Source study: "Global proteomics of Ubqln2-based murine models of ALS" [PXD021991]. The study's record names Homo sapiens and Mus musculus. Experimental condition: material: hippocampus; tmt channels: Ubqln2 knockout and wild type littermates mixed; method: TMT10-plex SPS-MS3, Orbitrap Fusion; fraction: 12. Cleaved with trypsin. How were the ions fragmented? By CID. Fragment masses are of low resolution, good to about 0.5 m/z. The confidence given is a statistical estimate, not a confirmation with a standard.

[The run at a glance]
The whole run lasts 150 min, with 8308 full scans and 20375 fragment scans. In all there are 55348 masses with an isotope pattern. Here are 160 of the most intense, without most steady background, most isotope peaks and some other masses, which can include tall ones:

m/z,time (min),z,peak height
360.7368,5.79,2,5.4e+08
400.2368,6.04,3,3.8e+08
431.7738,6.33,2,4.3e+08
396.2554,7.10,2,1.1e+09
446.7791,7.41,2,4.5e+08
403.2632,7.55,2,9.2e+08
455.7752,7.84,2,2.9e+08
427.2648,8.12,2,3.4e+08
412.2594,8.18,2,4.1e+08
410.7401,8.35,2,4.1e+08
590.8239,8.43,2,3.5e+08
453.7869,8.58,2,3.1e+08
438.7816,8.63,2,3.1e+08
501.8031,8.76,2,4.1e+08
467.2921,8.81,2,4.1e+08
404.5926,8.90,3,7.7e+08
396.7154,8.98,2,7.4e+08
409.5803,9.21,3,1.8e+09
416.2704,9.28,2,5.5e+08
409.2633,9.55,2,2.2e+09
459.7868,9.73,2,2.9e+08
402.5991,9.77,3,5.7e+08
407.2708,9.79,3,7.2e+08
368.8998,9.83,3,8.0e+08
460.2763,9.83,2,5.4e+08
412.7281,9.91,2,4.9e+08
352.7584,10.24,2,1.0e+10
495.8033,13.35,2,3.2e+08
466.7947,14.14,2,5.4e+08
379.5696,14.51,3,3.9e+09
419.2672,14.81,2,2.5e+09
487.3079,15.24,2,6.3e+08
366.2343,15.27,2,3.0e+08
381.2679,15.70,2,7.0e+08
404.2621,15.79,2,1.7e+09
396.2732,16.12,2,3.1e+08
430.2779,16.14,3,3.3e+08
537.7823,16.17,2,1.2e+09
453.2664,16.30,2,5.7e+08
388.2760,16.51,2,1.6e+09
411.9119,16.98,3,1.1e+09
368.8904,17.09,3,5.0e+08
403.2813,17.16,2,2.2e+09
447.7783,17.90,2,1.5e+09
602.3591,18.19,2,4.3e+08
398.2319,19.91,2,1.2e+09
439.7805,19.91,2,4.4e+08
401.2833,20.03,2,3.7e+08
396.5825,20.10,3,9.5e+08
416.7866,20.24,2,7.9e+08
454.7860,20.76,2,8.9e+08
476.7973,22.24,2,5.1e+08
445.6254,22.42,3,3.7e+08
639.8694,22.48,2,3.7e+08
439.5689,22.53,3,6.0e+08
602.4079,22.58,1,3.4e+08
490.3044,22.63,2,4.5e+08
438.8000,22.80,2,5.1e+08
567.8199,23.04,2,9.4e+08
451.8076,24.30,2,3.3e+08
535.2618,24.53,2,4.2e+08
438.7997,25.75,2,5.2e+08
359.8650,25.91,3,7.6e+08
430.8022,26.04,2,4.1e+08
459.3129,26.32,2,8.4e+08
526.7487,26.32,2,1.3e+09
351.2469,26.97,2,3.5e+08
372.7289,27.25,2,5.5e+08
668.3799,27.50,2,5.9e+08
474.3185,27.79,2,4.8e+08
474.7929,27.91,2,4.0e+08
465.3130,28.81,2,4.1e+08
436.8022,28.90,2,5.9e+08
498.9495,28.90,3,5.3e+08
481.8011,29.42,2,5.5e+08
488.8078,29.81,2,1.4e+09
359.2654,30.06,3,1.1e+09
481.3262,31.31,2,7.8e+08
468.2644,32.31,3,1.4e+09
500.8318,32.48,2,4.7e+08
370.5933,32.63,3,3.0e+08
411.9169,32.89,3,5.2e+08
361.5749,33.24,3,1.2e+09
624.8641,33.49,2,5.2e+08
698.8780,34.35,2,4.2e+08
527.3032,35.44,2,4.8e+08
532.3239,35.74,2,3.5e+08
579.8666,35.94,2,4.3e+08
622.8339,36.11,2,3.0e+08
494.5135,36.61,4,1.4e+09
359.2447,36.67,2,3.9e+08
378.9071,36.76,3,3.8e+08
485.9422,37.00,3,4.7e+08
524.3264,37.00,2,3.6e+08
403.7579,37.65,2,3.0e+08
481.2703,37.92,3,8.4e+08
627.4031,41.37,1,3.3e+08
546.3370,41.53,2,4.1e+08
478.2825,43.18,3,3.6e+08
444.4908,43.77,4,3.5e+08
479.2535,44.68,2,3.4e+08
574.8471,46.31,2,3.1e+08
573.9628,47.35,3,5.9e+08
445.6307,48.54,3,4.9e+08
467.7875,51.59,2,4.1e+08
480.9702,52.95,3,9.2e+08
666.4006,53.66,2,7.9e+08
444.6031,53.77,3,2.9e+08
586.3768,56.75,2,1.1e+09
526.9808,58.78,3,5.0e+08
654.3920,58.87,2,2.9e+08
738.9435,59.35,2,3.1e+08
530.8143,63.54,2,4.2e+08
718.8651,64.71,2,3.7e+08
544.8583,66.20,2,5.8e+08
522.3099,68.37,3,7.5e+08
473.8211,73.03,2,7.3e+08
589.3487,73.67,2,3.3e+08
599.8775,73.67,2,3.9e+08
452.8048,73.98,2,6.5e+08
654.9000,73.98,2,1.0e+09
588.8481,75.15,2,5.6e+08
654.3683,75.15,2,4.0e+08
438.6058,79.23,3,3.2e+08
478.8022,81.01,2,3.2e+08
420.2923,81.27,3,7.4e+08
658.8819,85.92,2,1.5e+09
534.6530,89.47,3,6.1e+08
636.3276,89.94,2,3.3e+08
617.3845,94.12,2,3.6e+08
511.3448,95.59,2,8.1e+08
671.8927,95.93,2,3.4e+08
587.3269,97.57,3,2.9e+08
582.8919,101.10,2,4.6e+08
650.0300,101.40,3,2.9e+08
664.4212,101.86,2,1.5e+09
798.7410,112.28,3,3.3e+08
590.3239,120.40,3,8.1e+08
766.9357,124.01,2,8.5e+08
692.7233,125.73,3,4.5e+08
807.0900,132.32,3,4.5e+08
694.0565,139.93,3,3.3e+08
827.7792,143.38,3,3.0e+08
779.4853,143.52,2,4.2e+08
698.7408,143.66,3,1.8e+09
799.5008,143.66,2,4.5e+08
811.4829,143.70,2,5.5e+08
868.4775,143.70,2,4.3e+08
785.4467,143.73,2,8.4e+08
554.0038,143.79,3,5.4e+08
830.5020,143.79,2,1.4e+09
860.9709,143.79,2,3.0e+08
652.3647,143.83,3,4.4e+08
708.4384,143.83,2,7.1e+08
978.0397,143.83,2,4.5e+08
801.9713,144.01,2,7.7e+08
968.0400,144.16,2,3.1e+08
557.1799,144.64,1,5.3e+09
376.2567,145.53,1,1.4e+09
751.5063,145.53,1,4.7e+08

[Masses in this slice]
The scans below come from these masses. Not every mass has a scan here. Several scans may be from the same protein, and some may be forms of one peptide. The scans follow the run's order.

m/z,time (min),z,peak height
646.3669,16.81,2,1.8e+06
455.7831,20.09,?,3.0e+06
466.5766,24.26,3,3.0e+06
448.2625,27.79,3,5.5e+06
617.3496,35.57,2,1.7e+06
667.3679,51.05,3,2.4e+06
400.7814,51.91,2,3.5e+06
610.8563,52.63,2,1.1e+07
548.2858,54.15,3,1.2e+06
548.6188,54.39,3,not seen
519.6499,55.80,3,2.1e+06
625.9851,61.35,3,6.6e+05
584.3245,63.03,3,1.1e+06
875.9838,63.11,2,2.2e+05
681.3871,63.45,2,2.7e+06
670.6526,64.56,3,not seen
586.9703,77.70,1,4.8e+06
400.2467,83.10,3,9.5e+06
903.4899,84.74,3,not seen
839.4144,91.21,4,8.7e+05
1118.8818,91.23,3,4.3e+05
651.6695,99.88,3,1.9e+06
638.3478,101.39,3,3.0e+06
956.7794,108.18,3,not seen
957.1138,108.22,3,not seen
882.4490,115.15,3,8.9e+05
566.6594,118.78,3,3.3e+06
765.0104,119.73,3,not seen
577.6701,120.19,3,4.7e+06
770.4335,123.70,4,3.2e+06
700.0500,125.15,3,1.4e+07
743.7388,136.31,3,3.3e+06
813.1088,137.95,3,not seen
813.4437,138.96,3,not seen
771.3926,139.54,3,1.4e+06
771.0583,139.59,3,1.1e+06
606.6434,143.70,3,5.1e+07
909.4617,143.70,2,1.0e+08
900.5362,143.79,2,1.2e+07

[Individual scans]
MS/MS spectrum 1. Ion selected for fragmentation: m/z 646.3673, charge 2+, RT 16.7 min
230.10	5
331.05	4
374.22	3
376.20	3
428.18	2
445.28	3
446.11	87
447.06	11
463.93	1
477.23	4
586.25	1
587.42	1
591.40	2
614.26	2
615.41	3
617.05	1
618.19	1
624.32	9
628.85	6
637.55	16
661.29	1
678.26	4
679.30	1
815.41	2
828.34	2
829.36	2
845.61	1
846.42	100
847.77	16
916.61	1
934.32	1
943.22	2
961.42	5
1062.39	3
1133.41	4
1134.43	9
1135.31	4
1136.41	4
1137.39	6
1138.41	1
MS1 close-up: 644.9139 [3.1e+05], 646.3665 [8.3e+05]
First choice: [+229.1629]-TDPASNTK[+229.1629] (confidence 99%)
Peak labels:
mz,ion
376.20,y1
477.23,y2
591.40,y3
678.26,y4
846.42,y6
961.42,y7
331.05,b1
446.11,b2
614.26,b4
815.41,b6
828.34,y6-H2O
829.36,y6-NH3
428.18,b2-H2O
637.55,precursor-H2O++
447.06,b2 isotope
679.30,y4 isotope

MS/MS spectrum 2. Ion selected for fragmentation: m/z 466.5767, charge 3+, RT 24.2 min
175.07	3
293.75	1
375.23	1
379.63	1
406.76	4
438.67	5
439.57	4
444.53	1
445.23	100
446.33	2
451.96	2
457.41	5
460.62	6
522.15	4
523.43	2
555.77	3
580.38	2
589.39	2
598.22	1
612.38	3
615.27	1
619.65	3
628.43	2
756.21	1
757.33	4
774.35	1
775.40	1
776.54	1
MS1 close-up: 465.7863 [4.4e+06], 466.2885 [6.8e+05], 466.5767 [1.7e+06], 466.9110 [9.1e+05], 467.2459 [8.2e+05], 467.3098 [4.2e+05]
First choice: [+229.1629]-RNNM[+15.9949]DFSIR (confidence 90%)
Peak labels:
mz,ion
175.07,y1
522.15,y4
438.67,b5++
555.77,b7++
612.38,b8++
460.62,precursor-H2O+++

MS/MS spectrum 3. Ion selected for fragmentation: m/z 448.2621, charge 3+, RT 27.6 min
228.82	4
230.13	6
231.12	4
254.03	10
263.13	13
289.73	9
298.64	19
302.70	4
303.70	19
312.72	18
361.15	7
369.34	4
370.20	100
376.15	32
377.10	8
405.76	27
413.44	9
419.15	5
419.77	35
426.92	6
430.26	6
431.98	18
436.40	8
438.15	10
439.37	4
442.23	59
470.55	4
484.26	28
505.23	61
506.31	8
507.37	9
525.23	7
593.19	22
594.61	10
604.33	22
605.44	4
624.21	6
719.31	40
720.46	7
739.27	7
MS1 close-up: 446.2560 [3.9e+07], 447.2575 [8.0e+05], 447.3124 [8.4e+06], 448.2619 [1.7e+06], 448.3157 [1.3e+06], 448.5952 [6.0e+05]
First choice: [+229.1629]-AHSVDVEK[+229.1629] (confidence 99%)
Peak labels:
mz,ion
376.15,y1
505.23,y2
604.33,y3
302.70,y3++
719.31,y4
438.15,b2
525.23,b3
263.13,b3++
624.21,b4
312.72,b4++
739.27,b5
370.20,b5++
419.77,b6++
484.26,b7++
303.70,b4-H2O++
361.15,b5-H2O++
442.23,precursor-H2O+++
377.10,y1 isotope
506.31,y2 isotope
605.44,y3 isotope
720.46,y4 isotope

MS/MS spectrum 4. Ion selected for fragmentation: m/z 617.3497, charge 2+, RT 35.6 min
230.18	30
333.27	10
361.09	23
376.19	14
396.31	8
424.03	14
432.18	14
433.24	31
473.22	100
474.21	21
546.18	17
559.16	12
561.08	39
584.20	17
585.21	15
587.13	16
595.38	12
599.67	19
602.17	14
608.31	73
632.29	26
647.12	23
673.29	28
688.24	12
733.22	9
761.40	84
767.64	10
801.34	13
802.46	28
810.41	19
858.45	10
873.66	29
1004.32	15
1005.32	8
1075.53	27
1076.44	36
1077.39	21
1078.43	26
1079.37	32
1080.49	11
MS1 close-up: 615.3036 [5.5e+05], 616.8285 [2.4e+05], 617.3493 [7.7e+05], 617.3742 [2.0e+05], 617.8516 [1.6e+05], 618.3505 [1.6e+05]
First choice: [+229.1629]-MAEAEPK[+229.1629] (confidence 99%)
Peak labels:
mz,ion
376.19,y1
473.22,y2
602.17,y3
673.29,y4
802.46,y5
873.66,y6
361.09,b1
432.18,b2
561.08,b3
632.29,b4
761.40,b5
858.45,b6
584.20,y3-H2O
333.27,a1
608.31,precursor-H2O++
474.21,y2 isotope

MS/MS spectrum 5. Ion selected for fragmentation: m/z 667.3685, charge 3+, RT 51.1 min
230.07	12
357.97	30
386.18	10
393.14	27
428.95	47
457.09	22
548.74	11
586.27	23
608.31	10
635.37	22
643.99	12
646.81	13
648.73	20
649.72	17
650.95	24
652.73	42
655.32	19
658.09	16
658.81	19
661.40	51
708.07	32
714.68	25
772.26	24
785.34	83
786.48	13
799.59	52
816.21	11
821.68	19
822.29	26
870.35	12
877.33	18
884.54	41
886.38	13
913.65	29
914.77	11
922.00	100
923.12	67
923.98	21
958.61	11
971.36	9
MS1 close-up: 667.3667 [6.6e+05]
First choice: [+229.1629]-QVEQAVQTAPYR[+14.0157]GGPR (confidence 85%)
Peak labels:
mz,ion
386.18,y4
816.21,y7
608.31,y11++
643.99,y12++
708.07,y13++
772.26,y14++
822.29,y15++
457.09,b2
586.27,b3
785.34,b5
884.54,b6
913.65,b15++
661.40,precursor-H2O+++
786.48,b5 isotope

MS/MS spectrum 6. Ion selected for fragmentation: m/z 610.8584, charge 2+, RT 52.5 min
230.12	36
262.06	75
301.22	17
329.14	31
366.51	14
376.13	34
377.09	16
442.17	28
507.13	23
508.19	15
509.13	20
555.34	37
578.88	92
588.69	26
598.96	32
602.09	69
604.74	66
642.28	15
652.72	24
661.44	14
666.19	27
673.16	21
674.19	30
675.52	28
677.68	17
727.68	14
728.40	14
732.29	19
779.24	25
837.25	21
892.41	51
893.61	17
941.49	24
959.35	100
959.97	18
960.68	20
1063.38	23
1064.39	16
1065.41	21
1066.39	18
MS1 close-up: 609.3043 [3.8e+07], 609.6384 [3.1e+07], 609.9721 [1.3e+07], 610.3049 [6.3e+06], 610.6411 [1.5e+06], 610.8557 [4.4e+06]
First choice: [+229.1629]-VLLSSTESR (confidence 95%)
Peak labels:
mz,ion
262.06,y2
666.19,y6
779.24,y7
892.41,y8
329.14,b1
442.17,b2
555.34,b3
642.28,b4
959.35,b7
941.49,b7-H2O
301.22,a1
602.09,precursor-H2O++
893.61,y8 isotope

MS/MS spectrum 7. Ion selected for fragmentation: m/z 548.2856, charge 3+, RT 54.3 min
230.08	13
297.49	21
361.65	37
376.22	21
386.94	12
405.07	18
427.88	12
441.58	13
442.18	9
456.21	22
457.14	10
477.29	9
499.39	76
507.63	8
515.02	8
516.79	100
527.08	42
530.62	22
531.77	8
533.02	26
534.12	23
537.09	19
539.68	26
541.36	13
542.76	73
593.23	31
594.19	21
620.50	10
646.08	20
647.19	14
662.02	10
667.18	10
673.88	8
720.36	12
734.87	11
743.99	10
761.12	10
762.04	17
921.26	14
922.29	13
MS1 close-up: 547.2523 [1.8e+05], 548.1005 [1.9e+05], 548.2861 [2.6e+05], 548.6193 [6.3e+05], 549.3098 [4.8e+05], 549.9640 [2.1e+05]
First choice: [+229.1629]-ILHEC[+57.0215]DLQTER (confidence 99%)
Peak labels:
mz,ion
405.07,y3
533.02,y4
646.08,y5
761.12,y6
921.26,y7
456.21,b2
593.23,b3
361.65,b4++
441.58,b5++
499.39,b6++
734.87,b10++
515.02,y4-H2O
516.79,y8-H2O++

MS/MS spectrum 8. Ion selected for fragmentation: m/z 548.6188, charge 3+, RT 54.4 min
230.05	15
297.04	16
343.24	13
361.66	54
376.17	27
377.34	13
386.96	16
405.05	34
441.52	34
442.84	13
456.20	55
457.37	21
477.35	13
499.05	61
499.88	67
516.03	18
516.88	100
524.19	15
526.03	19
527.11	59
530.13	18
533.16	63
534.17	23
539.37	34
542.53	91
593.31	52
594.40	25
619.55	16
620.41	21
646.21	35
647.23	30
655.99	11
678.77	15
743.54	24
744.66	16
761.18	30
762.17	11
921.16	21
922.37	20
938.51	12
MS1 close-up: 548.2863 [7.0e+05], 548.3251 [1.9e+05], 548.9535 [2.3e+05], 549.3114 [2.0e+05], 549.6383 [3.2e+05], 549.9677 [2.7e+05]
First choice: [+229.1629]-ILHEC[+57.0215]DLQTER as its M+1 isotope (confidence 99%)
Peak labels:
mz,ion
405.05,y3
533.16,y4
646.21,y5
761.18,y6
921.16,y7
526.03,y8++
343.24,b1
456.20,b2
593.31,b3
297.04,b3++
361.66,b4++
441.52,b5++
499.05,b6++
542.53,precursor-H2O+++
457.37,b2 isotope
534.17,y4 isotope
762.17,y6 isotope

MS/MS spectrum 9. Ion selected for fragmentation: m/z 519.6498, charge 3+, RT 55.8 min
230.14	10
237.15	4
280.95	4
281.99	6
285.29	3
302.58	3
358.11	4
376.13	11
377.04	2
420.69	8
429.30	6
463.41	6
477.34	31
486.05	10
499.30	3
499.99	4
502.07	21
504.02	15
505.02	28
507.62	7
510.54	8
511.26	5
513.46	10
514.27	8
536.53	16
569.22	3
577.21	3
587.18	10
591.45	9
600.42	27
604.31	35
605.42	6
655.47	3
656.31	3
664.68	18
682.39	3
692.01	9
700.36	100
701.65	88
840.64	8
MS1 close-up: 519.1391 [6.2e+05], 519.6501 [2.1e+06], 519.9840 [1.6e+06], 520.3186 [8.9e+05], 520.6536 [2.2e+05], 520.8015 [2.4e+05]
First choice: [+229.1629]-QQTLPRPMK[+229.1629] (confidence 99%)
Peak labels:
mz,ion
376.13,y1
604.31,y3
302.58,y3++
429.30,y5++
536.53,y7++
600.42,y8++
587.18,b3
700.36,b4
477.34,b6++
569.22,b3-H2O
682.39,b4-H2O
486.05,b2 or y6++
591.45,b8++ or y8-H2O++
377.04,y1 isotope
605.42,y3 isotope

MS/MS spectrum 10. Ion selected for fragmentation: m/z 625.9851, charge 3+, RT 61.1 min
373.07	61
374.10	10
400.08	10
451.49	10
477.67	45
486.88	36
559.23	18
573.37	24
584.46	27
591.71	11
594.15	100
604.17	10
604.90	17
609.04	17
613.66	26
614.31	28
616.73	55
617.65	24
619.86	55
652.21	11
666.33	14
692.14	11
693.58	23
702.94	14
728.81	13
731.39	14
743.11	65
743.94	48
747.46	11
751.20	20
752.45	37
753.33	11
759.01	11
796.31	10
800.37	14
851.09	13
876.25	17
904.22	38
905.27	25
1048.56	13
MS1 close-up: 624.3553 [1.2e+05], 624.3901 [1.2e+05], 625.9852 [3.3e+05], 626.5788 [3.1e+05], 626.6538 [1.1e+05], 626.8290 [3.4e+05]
First choice: [+229.1629]-SGGGFGPDPGSGTTVPTR (confidence 90%)
Peak labels:
mz,ion
373.07,y3
731.39,y7
486.88,y10++
692.14,b6
904.22,b8
652.21,b13++
702.94,b14++
752.45,b15++
800.37,y8-H2O
573.37,y5 or b11++
619.86,precursor-H2O+++
905.27,b8 isotope

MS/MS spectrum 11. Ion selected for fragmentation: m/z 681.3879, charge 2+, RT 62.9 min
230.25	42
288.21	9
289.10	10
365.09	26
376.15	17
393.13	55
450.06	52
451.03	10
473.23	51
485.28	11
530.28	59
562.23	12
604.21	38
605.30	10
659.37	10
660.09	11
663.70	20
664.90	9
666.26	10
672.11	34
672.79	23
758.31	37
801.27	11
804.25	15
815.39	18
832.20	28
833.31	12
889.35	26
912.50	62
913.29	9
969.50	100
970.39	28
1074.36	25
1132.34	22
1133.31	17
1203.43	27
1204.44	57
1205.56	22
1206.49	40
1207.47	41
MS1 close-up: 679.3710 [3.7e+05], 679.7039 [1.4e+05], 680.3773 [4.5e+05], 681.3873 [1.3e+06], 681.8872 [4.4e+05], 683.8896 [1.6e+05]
First choice: [+229.1629]-YGPGPMGPK[+229.1629] (confidence 99%)
Peak labels:
mz,ion
376.15,y1
473.23,y2
530.28,y3
758.31,y5
815.39,y6
912.50,y7
969.50,y8
485.28,y8++
393.13,b1
450.06,b2
604.21,b4
832.20,b6
889.35,b7
365.09,a1
672.11,precursor-H2O++
451.03,b2 isotope
605.30,b4 isotope
833.31,b6 isotope
970.39,y8 isotope

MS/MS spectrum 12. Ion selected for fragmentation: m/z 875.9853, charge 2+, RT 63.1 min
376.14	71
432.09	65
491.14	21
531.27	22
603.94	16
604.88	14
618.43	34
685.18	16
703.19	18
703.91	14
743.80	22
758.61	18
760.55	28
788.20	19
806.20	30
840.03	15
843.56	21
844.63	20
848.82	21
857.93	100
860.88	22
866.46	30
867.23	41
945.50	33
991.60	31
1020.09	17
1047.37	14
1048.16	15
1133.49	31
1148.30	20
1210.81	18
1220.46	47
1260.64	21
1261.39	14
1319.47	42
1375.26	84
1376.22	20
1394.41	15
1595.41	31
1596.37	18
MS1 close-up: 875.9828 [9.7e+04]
First choice: [+229.1629]-SDVSSTGQGVIDK[+229.1629] (confidence 99%)
Peak labels:
mz,ion
376.14,y1
491.14,y2
703.19,y4
760.55,y5
945.50,y7
1133.49,y9
1220.46,y10
1319.47,y11
432.09,b2
531.27,b3
618.43,b4
806.20,b6
991.60,b8
1048.16,b9
1260.64,b11
685.18,y4-H2O
788.20,b6-H2O
867.23,precursor-H2O++

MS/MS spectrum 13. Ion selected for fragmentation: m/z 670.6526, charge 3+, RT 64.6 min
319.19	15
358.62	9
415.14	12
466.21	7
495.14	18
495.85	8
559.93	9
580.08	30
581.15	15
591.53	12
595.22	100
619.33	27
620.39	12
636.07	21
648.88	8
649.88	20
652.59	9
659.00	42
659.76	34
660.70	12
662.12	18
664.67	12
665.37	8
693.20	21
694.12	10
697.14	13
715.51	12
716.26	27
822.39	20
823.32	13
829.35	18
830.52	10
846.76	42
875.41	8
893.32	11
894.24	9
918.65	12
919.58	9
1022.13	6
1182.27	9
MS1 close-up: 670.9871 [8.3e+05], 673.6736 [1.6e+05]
First choice: [+229.1629]-ASAC[+57.0215]PLC[+57.0215]QAELNM[+15.9949]GSR (confidence 99%)
Peak labels:
mz,ion
319.19,y3
466.21,y4
580.08,y5
693.20,y6
822.39,y7
893.32,y8
591.53,y10++
619.33,b4
716.26,b5
829.35,b6
595.22,b9++
659.00,b10++
846.76,b13++
918.65,b15++
664.67,precursor-H2O+++
581.15,y5 isotope
620.39,b4 isotope
694.12,y6 isotope
823.32,y7 isotope
830.52,b6 isotope

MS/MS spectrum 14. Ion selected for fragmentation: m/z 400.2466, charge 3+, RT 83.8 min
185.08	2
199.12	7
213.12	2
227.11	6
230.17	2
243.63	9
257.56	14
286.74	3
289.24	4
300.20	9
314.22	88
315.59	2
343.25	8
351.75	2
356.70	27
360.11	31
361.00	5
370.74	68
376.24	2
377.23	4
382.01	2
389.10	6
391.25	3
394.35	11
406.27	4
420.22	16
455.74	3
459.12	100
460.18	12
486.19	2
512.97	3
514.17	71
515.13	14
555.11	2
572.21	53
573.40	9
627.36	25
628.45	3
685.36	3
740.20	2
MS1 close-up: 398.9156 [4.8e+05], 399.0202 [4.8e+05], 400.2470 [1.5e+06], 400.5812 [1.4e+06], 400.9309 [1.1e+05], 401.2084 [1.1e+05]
First choice: [+229.1629]-FHLLVANR (confidence 65%) / [+229.1629]-FHILVANR (confidence 35%)
These differ only by I and L, which have the same mass.
Peak labels, taking the likeliest candidate:
mz,ion
289.24,y2
360.11,y3
459.12,y4
572.21,y5
286.74,y5++
685.36,y6
377.23,b1
514.17,b2
257.56,b2++
627.36,b3
314.22,b3++
370.74,b4++
420.22,b5++
455.74,b6++
512.97,b7++
394.35,precursor-H2O+++
361.00,y3 isotope
460.18,y4 isotope
515.13,b2 isotope
573.40,y5 isotope
628.45,b3 isotope

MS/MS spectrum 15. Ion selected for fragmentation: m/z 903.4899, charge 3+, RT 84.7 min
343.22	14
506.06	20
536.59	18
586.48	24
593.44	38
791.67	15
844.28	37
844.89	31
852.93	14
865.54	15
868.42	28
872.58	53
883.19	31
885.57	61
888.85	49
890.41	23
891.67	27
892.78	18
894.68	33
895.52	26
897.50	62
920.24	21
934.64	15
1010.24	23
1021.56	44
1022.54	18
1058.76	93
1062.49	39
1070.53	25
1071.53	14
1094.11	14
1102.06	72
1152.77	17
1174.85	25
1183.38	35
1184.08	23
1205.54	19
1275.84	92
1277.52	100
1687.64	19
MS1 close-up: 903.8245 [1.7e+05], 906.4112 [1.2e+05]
First choice: [+229.1629]-LYSPTETPSGSSTTPSSGRPLK[+229.1629] (confidence 90%)
Peak labels:
mz,ion
586.48,y3
1070.53,y8
844.28,y15++
894.68,y16++
1010.24,y18++
1058.76,y19++
1102.06,y20++
1183.38,y21++
343.22,b1
593.44,b3
791.67,b5
1021.56,b7
1205.54,b9
868.42,b15++
1062.49,b19++
1174.85,y21-H2O++
897.50,precursor-H2O+++
1022.54,b7 isotope
1071.53,y8 isotope

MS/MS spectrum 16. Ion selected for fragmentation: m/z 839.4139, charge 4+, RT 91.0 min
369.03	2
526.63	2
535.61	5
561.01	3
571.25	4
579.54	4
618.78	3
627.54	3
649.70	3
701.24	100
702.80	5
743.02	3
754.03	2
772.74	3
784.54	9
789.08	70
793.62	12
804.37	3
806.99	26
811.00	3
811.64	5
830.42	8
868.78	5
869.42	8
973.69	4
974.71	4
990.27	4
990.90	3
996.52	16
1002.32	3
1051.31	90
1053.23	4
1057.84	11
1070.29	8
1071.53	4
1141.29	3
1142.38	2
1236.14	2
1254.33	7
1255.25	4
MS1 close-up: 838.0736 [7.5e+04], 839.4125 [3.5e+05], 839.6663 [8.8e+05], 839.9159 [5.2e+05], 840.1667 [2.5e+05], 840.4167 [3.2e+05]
First choice: [+42.0106]-AAPSPSGGGGSGGGGGTPGPIGPPASGHPAVSSMQGK[+229.1629] (confidence 90%)
Peak labels:
mz,ion
1051.31,y20++
701.24,y20+++
996.52,y33+++
1057.84,y35+++
369.03,b4

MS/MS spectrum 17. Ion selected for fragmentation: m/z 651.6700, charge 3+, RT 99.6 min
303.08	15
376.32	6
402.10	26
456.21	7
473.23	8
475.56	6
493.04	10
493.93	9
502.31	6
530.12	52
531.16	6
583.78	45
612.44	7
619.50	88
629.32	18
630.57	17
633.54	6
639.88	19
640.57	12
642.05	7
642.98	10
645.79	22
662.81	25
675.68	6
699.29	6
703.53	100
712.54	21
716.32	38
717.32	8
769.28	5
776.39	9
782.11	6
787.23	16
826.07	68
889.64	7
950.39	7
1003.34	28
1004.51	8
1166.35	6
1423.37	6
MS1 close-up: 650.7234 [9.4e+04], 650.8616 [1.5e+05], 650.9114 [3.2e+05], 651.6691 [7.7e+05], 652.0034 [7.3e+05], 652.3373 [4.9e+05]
First choice: [+229.1629]-PEPSFSEYASVQVQR (confidence 99%)
Peak labels:
mz,ion
303.08,y2
402.10,y3
530.12,y4
629.32,y5
716.32,y6
950.39,y8
475.56,y8++
456.21,b2
1003.34,b7
502.31,b7++
619.50,b9++
662.81,b10++
1423.37,b11
712.54,b11++
776.39,b12++
826.07,b13++
699.29,y6-NH3
493.04,b7-H2O++
703.53,b11-H2O++
583.78,y10++ or b8++
787.23,y7 or b5
645.79,precursor-H2O+++
717.32,y6 isotope
1004.51,b7 isotope

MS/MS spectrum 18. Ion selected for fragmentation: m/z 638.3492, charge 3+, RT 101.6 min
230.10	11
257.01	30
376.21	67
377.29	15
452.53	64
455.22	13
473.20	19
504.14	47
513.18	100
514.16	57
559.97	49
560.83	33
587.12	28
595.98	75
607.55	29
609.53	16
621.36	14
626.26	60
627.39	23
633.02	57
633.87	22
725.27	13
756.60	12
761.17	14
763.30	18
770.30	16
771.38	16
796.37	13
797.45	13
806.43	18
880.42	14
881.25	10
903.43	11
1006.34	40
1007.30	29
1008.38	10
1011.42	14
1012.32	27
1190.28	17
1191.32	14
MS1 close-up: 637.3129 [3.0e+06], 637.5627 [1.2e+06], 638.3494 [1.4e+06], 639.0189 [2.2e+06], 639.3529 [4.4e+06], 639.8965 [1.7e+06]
First choice: no confident match

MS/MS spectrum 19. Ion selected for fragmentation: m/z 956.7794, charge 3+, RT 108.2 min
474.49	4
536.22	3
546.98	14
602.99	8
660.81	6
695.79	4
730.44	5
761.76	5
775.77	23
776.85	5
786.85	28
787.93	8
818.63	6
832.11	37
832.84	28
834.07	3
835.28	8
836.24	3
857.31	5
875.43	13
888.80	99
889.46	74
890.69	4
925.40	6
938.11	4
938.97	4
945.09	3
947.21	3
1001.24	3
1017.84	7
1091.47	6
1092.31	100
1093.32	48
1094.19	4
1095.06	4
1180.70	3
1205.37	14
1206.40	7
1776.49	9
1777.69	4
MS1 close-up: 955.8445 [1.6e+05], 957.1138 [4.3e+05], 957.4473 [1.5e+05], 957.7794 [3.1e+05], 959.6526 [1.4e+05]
First choice: [+229.1629]-C[+57.0215]NSHGYIEEAC[+57.0215]IIPC[+57.0215]PSDC[+57.0215]K[+229.1629] (confidence 90%)
Peak labels:
mz,ion
536.22,y2
835.28,y5
1092.31,y7
546.98,y7++
1205.37,y8
474.49,b6++
695.79,b10++
832.11,b12++
1776.49,b13
888.80,b13++
775.77,b11++ or y11++
836.24,y5 isotope
1093.32,y7 isotope
1206.40,y8 isotope
1777.69,b13 isotope

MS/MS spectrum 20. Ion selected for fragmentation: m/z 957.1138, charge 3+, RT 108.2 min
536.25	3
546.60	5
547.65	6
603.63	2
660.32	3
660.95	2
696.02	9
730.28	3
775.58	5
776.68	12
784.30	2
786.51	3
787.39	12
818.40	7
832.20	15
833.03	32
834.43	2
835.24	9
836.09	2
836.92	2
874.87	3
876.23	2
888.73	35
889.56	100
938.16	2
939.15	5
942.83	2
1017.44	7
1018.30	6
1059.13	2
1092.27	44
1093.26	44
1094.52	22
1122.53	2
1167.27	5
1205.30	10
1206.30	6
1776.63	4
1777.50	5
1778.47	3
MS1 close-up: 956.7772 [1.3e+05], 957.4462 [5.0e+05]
First choice: [+229.1629]-C[+57.0215]NSHGYIEEAC[+57.0215]IIPC[+57.0215]PSDC[+57.0215]K[+229.1629] as its M+1 isotope (confidence 85%)
Peak labels:
mz,ion
536.25,y2
835.24,y5
1092.27,y7
546.60,y7++
1205.30,y8
696.02,b10++
832.20,b12++
1776.63,b13
888.73,b13++
1017.44,b15++
836.09,y5 isotope
1206.30,y8 isotope
1777.50,b13 isotope

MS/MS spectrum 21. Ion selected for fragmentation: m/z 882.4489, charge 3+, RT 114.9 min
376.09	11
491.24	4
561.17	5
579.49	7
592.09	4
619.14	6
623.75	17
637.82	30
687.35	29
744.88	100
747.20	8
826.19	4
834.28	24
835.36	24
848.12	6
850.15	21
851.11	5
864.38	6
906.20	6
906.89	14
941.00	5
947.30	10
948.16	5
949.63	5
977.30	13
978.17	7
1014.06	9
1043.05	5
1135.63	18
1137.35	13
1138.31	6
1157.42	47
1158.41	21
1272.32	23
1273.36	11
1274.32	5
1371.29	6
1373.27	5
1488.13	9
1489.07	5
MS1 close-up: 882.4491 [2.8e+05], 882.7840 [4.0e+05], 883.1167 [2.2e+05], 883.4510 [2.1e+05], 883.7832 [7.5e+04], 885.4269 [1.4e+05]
First choice: [+229.1629]-TTEWTEC[+57.0215]HVDPLLSQQDK[+229.1629] (confidence 99%)
Peak labels:
mz,ion
376.09,y1
491.24,y2
619.14,y3
834.28,y5
947.30,y6
1157.42,y8
835.36,y12++
1043.05,y15++
561.17,b3
848.12,b5
977.30,b6
1137.35,b7
637.82,b8++
687.35,b9++
744.88,b10++
850.15,b12++
906.89,b13++
1014.06,b15++
1135.63,b17++
747.20,y4 or b4
948.16,y6 isotope
978.17,b6 isotope
1138.31,b7 isotope
1158.41,y8 isotope

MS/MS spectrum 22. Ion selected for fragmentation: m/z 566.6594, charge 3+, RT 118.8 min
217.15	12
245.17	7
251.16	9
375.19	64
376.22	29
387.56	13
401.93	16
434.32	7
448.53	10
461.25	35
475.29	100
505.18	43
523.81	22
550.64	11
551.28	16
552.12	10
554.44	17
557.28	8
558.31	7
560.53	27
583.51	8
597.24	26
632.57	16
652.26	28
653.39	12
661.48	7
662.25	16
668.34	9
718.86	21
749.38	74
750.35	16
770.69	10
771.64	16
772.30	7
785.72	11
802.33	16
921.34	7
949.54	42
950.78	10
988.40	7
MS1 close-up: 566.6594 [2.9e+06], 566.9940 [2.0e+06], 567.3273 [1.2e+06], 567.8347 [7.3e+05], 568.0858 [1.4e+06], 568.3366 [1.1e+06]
First choice: [+229.1629]-RDTSLFPFEK[+229.1629] (confidence 99%)
Peak labels:
mz,ion
652.26,y3
749.38,y4
375.19,y4++
448.53,y5++
251.16,b2++
802.33,b5
401.93,b5++
949.54,b6
475.29,b6++
523.81,b7++
597.24,b8++
662.25,b9++
505.18,y2 or y6++
653.39,y3 isotope
750.35,y4 isotope

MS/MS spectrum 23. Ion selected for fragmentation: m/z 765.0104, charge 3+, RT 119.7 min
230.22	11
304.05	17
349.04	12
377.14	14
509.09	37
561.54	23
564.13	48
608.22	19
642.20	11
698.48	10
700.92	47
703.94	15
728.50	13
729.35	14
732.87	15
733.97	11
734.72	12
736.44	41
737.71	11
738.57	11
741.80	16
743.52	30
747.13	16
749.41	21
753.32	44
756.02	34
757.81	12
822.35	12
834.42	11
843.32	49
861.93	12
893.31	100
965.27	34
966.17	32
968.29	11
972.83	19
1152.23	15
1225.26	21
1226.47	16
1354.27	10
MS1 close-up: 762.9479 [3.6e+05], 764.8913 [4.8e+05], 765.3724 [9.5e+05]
First choice: [+229.1629]-DVC[+57.0215]SDC[+57.0215]TSFVADVVC[+57.0215]SSR (confidence 90%)
Peak labels:
mz,ion
349.04,y3
509.09,y4
608.22,y5
822.35,y7
893.31,y8
700.92,b10++
736.44,b11++
843.32,b13++
972.83,b15++
642.20,b9-H2O++
834.42,b13-H2O++

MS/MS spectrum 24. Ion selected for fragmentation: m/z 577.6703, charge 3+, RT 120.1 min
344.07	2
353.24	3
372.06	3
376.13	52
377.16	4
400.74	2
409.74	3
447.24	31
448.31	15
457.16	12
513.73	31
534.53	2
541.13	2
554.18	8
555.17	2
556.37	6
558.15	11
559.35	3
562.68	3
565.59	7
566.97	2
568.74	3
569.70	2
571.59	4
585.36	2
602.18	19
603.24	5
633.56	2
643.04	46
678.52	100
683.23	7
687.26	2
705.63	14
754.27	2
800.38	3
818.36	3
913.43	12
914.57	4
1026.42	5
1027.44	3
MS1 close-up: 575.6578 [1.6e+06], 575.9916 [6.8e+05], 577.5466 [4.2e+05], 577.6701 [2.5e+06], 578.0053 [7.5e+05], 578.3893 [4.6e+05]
First choice: [+229.1629]-SEGVPTILEEAK[+229.1629] (confidence 99%)
Peak labels:
mz,ion
376.13,y1
447.24,y2
353.24,y4++
818.36,y5
409.74,y5++
602.18,b4
913.43,b7
1026.42,b8
513.73,b8++
643.04,b10++
678.52,b11++
558.15,y3-H2O
457.16,b7++ or y6-H2O++
377.16,y1 isotope
603.24,b4 isotope
914.57,b7 isotope
1027.44,b8 isotope

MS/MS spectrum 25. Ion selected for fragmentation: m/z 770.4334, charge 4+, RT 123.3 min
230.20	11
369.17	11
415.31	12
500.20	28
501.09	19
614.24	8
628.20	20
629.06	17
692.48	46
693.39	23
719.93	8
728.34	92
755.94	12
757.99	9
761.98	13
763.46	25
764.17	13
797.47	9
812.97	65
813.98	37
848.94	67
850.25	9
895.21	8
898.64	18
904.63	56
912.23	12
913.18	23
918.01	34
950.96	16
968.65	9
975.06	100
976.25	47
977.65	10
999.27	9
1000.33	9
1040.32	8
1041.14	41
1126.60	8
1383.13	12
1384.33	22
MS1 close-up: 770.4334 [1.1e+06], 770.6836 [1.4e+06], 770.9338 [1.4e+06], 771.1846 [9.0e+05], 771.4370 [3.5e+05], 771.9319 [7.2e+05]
First choice: [+229.1629]-VGSSLRPSLEAQAVAPSAEWSK[+229.1629]PPR (confidence 99%)
Peak labels:
mz,ion
369.17,y3
500.20,y6++
692.48,y10++
415.31,b6++
1126.60,b9
628.20,b10++
728.34,b12++
763.46,b13++
848.94,b15++
1040.32,b19++
904.63,b22+++
812.97,y13++ or b14++

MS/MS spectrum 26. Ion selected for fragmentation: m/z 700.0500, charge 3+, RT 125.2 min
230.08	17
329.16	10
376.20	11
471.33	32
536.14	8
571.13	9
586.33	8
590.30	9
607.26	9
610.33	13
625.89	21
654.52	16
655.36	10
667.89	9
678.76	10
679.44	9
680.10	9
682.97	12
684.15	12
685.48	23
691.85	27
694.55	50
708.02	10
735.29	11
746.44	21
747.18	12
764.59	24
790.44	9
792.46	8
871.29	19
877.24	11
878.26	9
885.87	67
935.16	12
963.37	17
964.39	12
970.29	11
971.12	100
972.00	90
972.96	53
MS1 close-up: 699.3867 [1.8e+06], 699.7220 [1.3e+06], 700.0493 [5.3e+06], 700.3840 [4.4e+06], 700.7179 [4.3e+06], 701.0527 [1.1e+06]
First choice: [+229.1629]-VNQIGSVTEAIQAC[+57.0215]K[+229.1629] plus a sodium ion in place of a proton (+21.982 Da), site not determined (confidence 90%)
Peak labels:
mz,ion
376.20,y1
536.14,y2
607.26,y3
735.29,y4
586.33,y8++
679.44,y10++
708.02,y11++
764.59,y12++
885.87,y14++
329.16,b1
571.13,b3
684.15,b4
625.89,b10++
746.44,b12++
590.30,b9++ or y3-NH3

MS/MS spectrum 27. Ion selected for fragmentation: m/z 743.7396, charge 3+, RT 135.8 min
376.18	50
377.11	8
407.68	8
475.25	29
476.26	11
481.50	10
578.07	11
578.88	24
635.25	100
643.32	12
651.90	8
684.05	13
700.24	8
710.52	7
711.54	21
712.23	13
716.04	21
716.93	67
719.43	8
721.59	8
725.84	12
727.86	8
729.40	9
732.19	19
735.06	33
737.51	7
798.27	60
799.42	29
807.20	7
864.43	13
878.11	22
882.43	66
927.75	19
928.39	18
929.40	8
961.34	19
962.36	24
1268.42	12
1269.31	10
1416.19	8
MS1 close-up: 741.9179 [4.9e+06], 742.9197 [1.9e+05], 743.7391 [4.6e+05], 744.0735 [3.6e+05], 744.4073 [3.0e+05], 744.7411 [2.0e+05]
First choice: [+229.1629]-ISNVTPADAGIYYC[+57.0215]VK[+229.1629] (confidence 90%)
Peak labels:
mz,ion
376.18,y1
475.25,y2
635.25,y3
798.27,y4
961.34,y5
643.32,b4
578.07,b10++
878.11,b14++
927.75,b15++
377.11,y1 isotope
476.26,y2 isotope
799.42,y4 isotope

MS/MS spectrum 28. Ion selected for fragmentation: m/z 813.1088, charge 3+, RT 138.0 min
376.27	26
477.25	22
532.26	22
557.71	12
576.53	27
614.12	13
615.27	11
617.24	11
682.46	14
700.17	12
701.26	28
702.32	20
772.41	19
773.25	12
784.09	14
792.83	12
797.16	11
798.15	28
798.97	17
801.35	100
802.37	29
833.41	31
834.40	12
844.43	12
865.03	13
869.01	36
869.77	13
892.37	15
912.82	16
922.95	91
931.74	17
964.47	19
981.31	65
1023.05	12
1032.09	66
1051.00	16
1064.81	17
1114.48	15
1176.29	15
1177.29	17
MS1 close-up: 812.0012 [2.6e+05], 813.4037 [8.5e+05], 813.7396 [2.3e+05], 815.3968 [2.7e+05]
First choice: [+229.1629]-LPSSGEAAATPTMSMTVVTK[+229.1629] (confidence 90%)
Peak labels:
mz,ion
376.27,y1
477.25,y2
576.53,y3
784.09,y13++
912.82,y16++
1114.48,b10
557.71,b10++
931.74,b17++
981.31,b18++
772.41,a6
614.12,y9++ or b4

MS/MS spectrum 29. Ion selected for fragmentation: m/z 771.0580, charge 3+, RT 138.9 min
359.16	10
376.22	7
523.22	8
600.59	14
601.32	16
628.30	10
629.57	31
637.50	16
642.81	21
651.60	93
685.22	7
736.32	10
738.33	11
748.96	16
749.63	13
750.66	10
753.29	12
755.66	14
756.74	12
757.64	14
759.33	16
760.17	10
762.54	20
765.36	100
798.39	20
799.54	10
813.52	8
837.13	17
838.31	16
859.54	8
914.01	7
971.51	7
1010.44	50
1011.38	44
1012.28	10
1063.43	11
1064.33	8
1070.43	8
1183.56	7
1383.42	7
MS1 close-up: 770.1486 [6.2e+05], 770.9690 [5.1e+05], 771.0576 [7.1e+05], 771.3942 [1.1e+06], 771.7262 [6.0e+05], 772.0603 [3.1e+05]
First choice: [+229.1629]-SNMFGAPEHTPDFGAFK[+229.1629] (confidence 99%)
Peak labels:
mz,ion
376.22,y1
523.22,y2
798.39,y5
1010.44,y7
1063.43,b8
600.59,b9++
651.60,b10++
757.64,b12++
859.54,b14++
359.16,y1-NH3
1183.56,b9-NH3
738.33,a5 or y11++
765.36,precursor-H2O+++
799.54,y5 isotope
1064.33,b8 isotope

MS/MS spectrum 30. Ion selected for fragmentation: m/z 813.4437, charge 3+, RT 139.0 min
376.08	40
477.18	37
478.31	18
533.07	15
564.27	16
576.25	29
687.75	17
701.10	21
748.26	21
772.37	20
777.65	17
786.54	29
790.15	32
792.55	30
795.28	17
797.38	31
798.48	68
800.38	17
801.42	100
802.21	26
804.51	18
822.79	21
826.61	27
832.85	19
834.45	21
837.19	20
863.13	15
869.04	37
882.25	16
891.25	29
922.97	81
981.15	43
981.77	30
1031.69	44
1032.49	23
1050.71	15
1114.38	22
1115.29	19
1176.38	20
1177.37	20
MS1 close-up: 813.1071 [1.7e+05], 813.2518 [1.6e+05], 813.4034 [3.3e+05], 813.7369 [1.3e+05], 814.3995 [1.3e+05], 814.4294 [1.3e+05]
First choice: [+229.1629]-LPSSGEAAATPTMSMTVVTK[+229.1629] as its M+1 isotope (confidence 75%)
Peak labels:
mz,ion
376.08,y1
477.18,y2
576.25,y3
748.26,y12++
800.38,b6
1114.38,b10
882.25,b16++
981.15,b18++
1031.69,b19++
772.37,a6
1115.29,b10 isotope

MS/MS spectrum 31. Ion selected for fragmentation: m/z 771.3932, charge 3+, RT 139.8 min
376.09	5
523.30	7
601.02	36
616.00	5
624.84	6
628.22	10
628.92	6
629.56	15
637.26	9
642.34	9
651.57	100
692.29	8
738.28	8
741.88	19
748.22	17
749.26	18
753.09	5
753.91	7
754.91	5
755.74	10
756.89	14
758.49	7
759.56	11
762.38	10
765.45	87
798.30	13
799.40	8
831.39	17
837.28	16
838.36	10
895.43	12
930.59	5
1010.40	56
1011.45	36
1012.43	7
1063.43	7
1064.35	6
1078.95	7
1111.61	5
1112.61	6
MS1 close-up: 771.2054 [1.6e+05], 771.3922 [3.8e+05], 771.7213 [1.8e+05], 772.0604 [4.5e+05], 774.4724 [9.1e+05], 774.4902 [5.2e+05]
First choice: [+229.1629]-SNMFGAPEHTPDFGAFK[+229.1629] as its M+1 isotope (confidence 98%)
Peak labels:
mz,ion
376.09,y1
798.30,y5
1010.40,y7
1111.61,y8
624.84,y9++
837.28,b6
1063.43,b8
601.02,b9++
692.29,b4-NH3
749.26,b5-NH3
642.34,b10-H2O++
651.57,b10++ or y4
748.22,b5-H2O or b12-H2O++
799.40,y5 isotope
838.36,b6 isotope
1011.45,y7 isotope

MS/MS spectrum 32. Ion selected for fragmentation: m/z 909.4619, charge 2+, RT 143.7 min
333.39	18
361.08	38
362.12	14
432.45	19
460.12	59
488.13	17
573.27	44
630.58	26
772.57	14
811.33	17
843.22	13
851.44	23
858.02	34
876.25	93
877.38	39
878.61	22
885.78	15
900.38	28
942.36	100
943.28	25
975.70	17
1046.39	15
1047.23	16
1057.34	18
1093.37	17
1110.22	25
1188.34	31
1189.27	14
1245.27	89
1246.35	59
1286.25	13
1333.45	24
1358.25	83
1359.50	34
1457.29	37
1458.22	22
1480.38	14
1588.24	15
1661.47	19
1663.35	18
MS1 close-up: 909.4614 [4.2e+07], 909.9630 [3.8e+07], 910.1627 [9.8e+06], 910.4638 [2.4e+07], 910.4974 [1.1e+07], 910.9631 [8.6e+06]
First choice: [+229.1629]-MVIGMDVAASEFYR (confidence 99%)
Peak labels:
mz,ion
843.22,y7
942.36,y8
1057.34,y9
1188.34,y10
1245.27,y11
1358.25,y12
1457.29,y13
361.08,b1
460.12,b2
573.27,b3
876.25,b6
1046.39,b8
1333.45,b11
1480.38,b12
900.38,precursor-H2O++
877.38,b6 isotope
943.28,y8 isotope
1189.27,y10 isotope
1246.35,y11 isotope
1458.22,y13 isotope

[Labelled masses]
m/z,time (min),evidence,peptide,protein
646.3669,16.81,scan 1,[+229.1629]-TDPASNTK[+229.1629],Ncoa2
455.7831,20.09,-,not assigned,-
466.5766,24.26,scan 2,[+229.1629]-RNNM[+15.9949]DFSIR,Sirpa (or a close relative)
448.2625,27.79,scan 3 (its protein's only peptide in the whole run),[+229.1629]-AHSVDVEK[+229.1629],Ccsap (rests on one peptide)
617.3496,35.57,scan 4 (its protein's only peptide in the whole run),[+229.1629]-MAEAEPK[+229.1629],Nsd2 (rests on one peptide)
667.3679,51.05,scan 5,[+229.1629]-QVEQAVQTAPYR[+14.0157]GGPR,Bsn
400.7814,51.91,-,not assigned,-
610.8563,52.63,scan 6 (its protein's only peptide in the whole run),[+229.1629]-VLLSSTESR,Ppp1r21 (rests on one peptide)
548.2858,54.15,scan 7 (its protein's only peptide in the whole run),[+229.1629]-ILHEC[+57.0215]DLQTER,SEC14L3 (rests on one peptide)
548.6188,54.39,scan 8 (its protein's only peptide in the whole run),[+229.1629]-ILHEC[+57.0215]DLQTER as its M+1 isotope,SEC14L3 (rests on one peptide)
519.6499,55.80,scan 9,[+229.1629]-QQTLPRPMK[+229.1629],Bsn
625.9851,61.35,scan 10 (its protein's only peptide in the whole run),[+229.1629]-SGGGFGPDPGSGTTVPTR,Senp3 (rests on one peptide)
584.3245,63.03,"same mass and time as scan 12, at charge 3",[+229.1629]-SDVSSTGQGVIDK[+229.1629],Ncoa2
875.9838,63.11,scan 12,[+229.1629]-SDVSSTGQGVIDK[+229.1629],Ncoa2
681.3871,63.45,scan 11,[+229.1629]-YGPGPMGPK[+229.1629],Bsn
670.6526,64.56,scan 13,[+229.1629]-ASAC[+57.0215]PLC[+57.0215]QAELNM[+15.9949]GSR,Bsn
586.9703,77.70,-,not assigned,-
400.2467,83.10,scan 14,[+229.1629]-FHLLVANR (I or L uncertain),Tom1l2
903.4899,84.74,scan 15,[+229.1629]-LYSPTETPSGSSTTPSSGRPLK[+229.1629],Bsn
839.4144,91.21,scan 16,[+42.0106]-AAPSPSGGGGSGGGGGTPGPIGPPASGHPAVSSMQGK[+229.1629],Map2k4
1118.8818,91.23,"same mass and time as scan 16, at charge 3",[+42.0106]-AAPSPSGGGGSGGGGGTPGPIGPPASGHPAVSSMQGK[+229.1629],Map2k4
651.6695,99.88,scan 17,[+229.1629]-PEPSFSEYASVQVQR,Sirpa
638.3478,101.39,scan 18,not assigned,-
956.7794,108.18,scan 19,[+229.1629]-C[+57.0215]NSHGYIEEAC[+57.0215]IIPC[+57.0215]PSDC[+57.0215]K[+229.1629],Thsd7a
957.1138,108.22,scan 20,[+229.1629]-C[+57.0215]NSHGYIEEAC[+57.0215]IIPC[+57.0215]PSDC[+57.0215]K[+229.1629] as its M+1 isotope,Thsd7a
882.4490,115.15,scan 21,[+229.1629]-TTEWTEC[+57.0215]HVDPLLSQQDK[+229.1629],Thsd7a
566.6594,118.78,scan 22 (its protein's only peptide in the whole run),[+229.1629]-RDTSLFPFEK[+229.1629],Mrpl40 (rests on one peptide)
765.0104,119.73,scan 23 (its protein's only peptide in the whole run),[+229.1629]-DVC[+57.0215]SDC[+57.0215]TSFVADVVC[+57.0215]SSR,Spire2 (rests on one peptide)
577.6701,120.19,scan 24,[+229.1629]-SEGVPTILEEAK[+229.1629],Diaph1
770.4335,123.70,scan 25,[+229.1629]-VGSSLRPSLEAQAVAPSAEWSK[+229.1629]PPR,Bsn
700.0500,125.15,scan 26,"[+229.1629]-VNQIGSVTEAIQAC[+57.0215]K[+229.1629] and a sodium ion in place of a proton (+21.982 Da), position not fixed by the fragments",Eno2
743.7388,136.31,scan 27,[+229.1629]-ISNVTPADAGIYYC[+57.0215]VK[+229.1629],Sirpa
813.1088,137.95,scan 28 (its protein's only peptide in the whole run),[+229.1629]-LPSSGEAAATPTMSMTVVTK[+229.1629],Pacs2 (rests on one peptide)
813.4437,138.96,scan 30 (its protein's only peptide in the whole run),[+229.1629]-LPSSGEAAATPTMSMTVVTK[+229.1629] as its M+1 isotope (uncertain),"Pacs2, if the peptide is right (rests on one peptide)"
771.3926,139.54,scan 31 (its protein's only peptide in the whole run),[+229.1629]-SNMFGAPEHTPDFGAFK[+229.1629] as its M+1 isotope,Mitochondrial protein C2orf69 homolog (Q9D9H8) (rests on one peptide)
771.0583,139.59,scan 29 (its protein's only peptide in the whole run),[+229.1629]-SNMFGAPEHTPDFGAFK[+229.1629],Mitochondrial protein C2orf69 homolog (Q9D9H8) (rests on one peptide)
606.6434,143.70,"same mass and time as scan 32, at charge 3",[+229.1629]-MVIGMDVAASEFYR,Eno2
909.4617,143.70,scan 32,[+229.1629]-MVIGMDVAASEFYR,Eno2
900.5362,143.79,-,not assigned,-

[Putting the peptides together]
- Scans 1 and 12: 2 peptides of Nuclear receptor coactivator 2 (Ncoa2, Q61026). These scans cover residues 100-112 and 773-780 of its 1462 residues.
- Scans 2, 17 and 27: 3 peptides of Tyrosine-protein phosphatase non-receptor type substrate 1 (Sirpa, P97797). These scans cover residues 99-123 and 498-512 of its 513 residues. 1 of the peptides could also come from a close relative.
- Scans 5, 9, 11, 13, 15 and 25: 6 peptides of Protein bassoon (Bsn, O88737). These scans cover residues 461-476, 740-764, 1171-1192, 1781-1796, 2845-2853 and 3343-3351 of its 3942 residues.
- Scans 19, 20 and 21: 2 peptides of Thrombospondin type-1 domain-containing protein 7A (Thsd7a, Q69ZU6). These scans cover residues 418-435 and 1007-1026 of its 1645 residues.
- Scans 26 and 32: 2 peptides of Gamma-enolase (Eno2, P17183). These scans cover residues 240-253 and 344-358 of its 434 residues.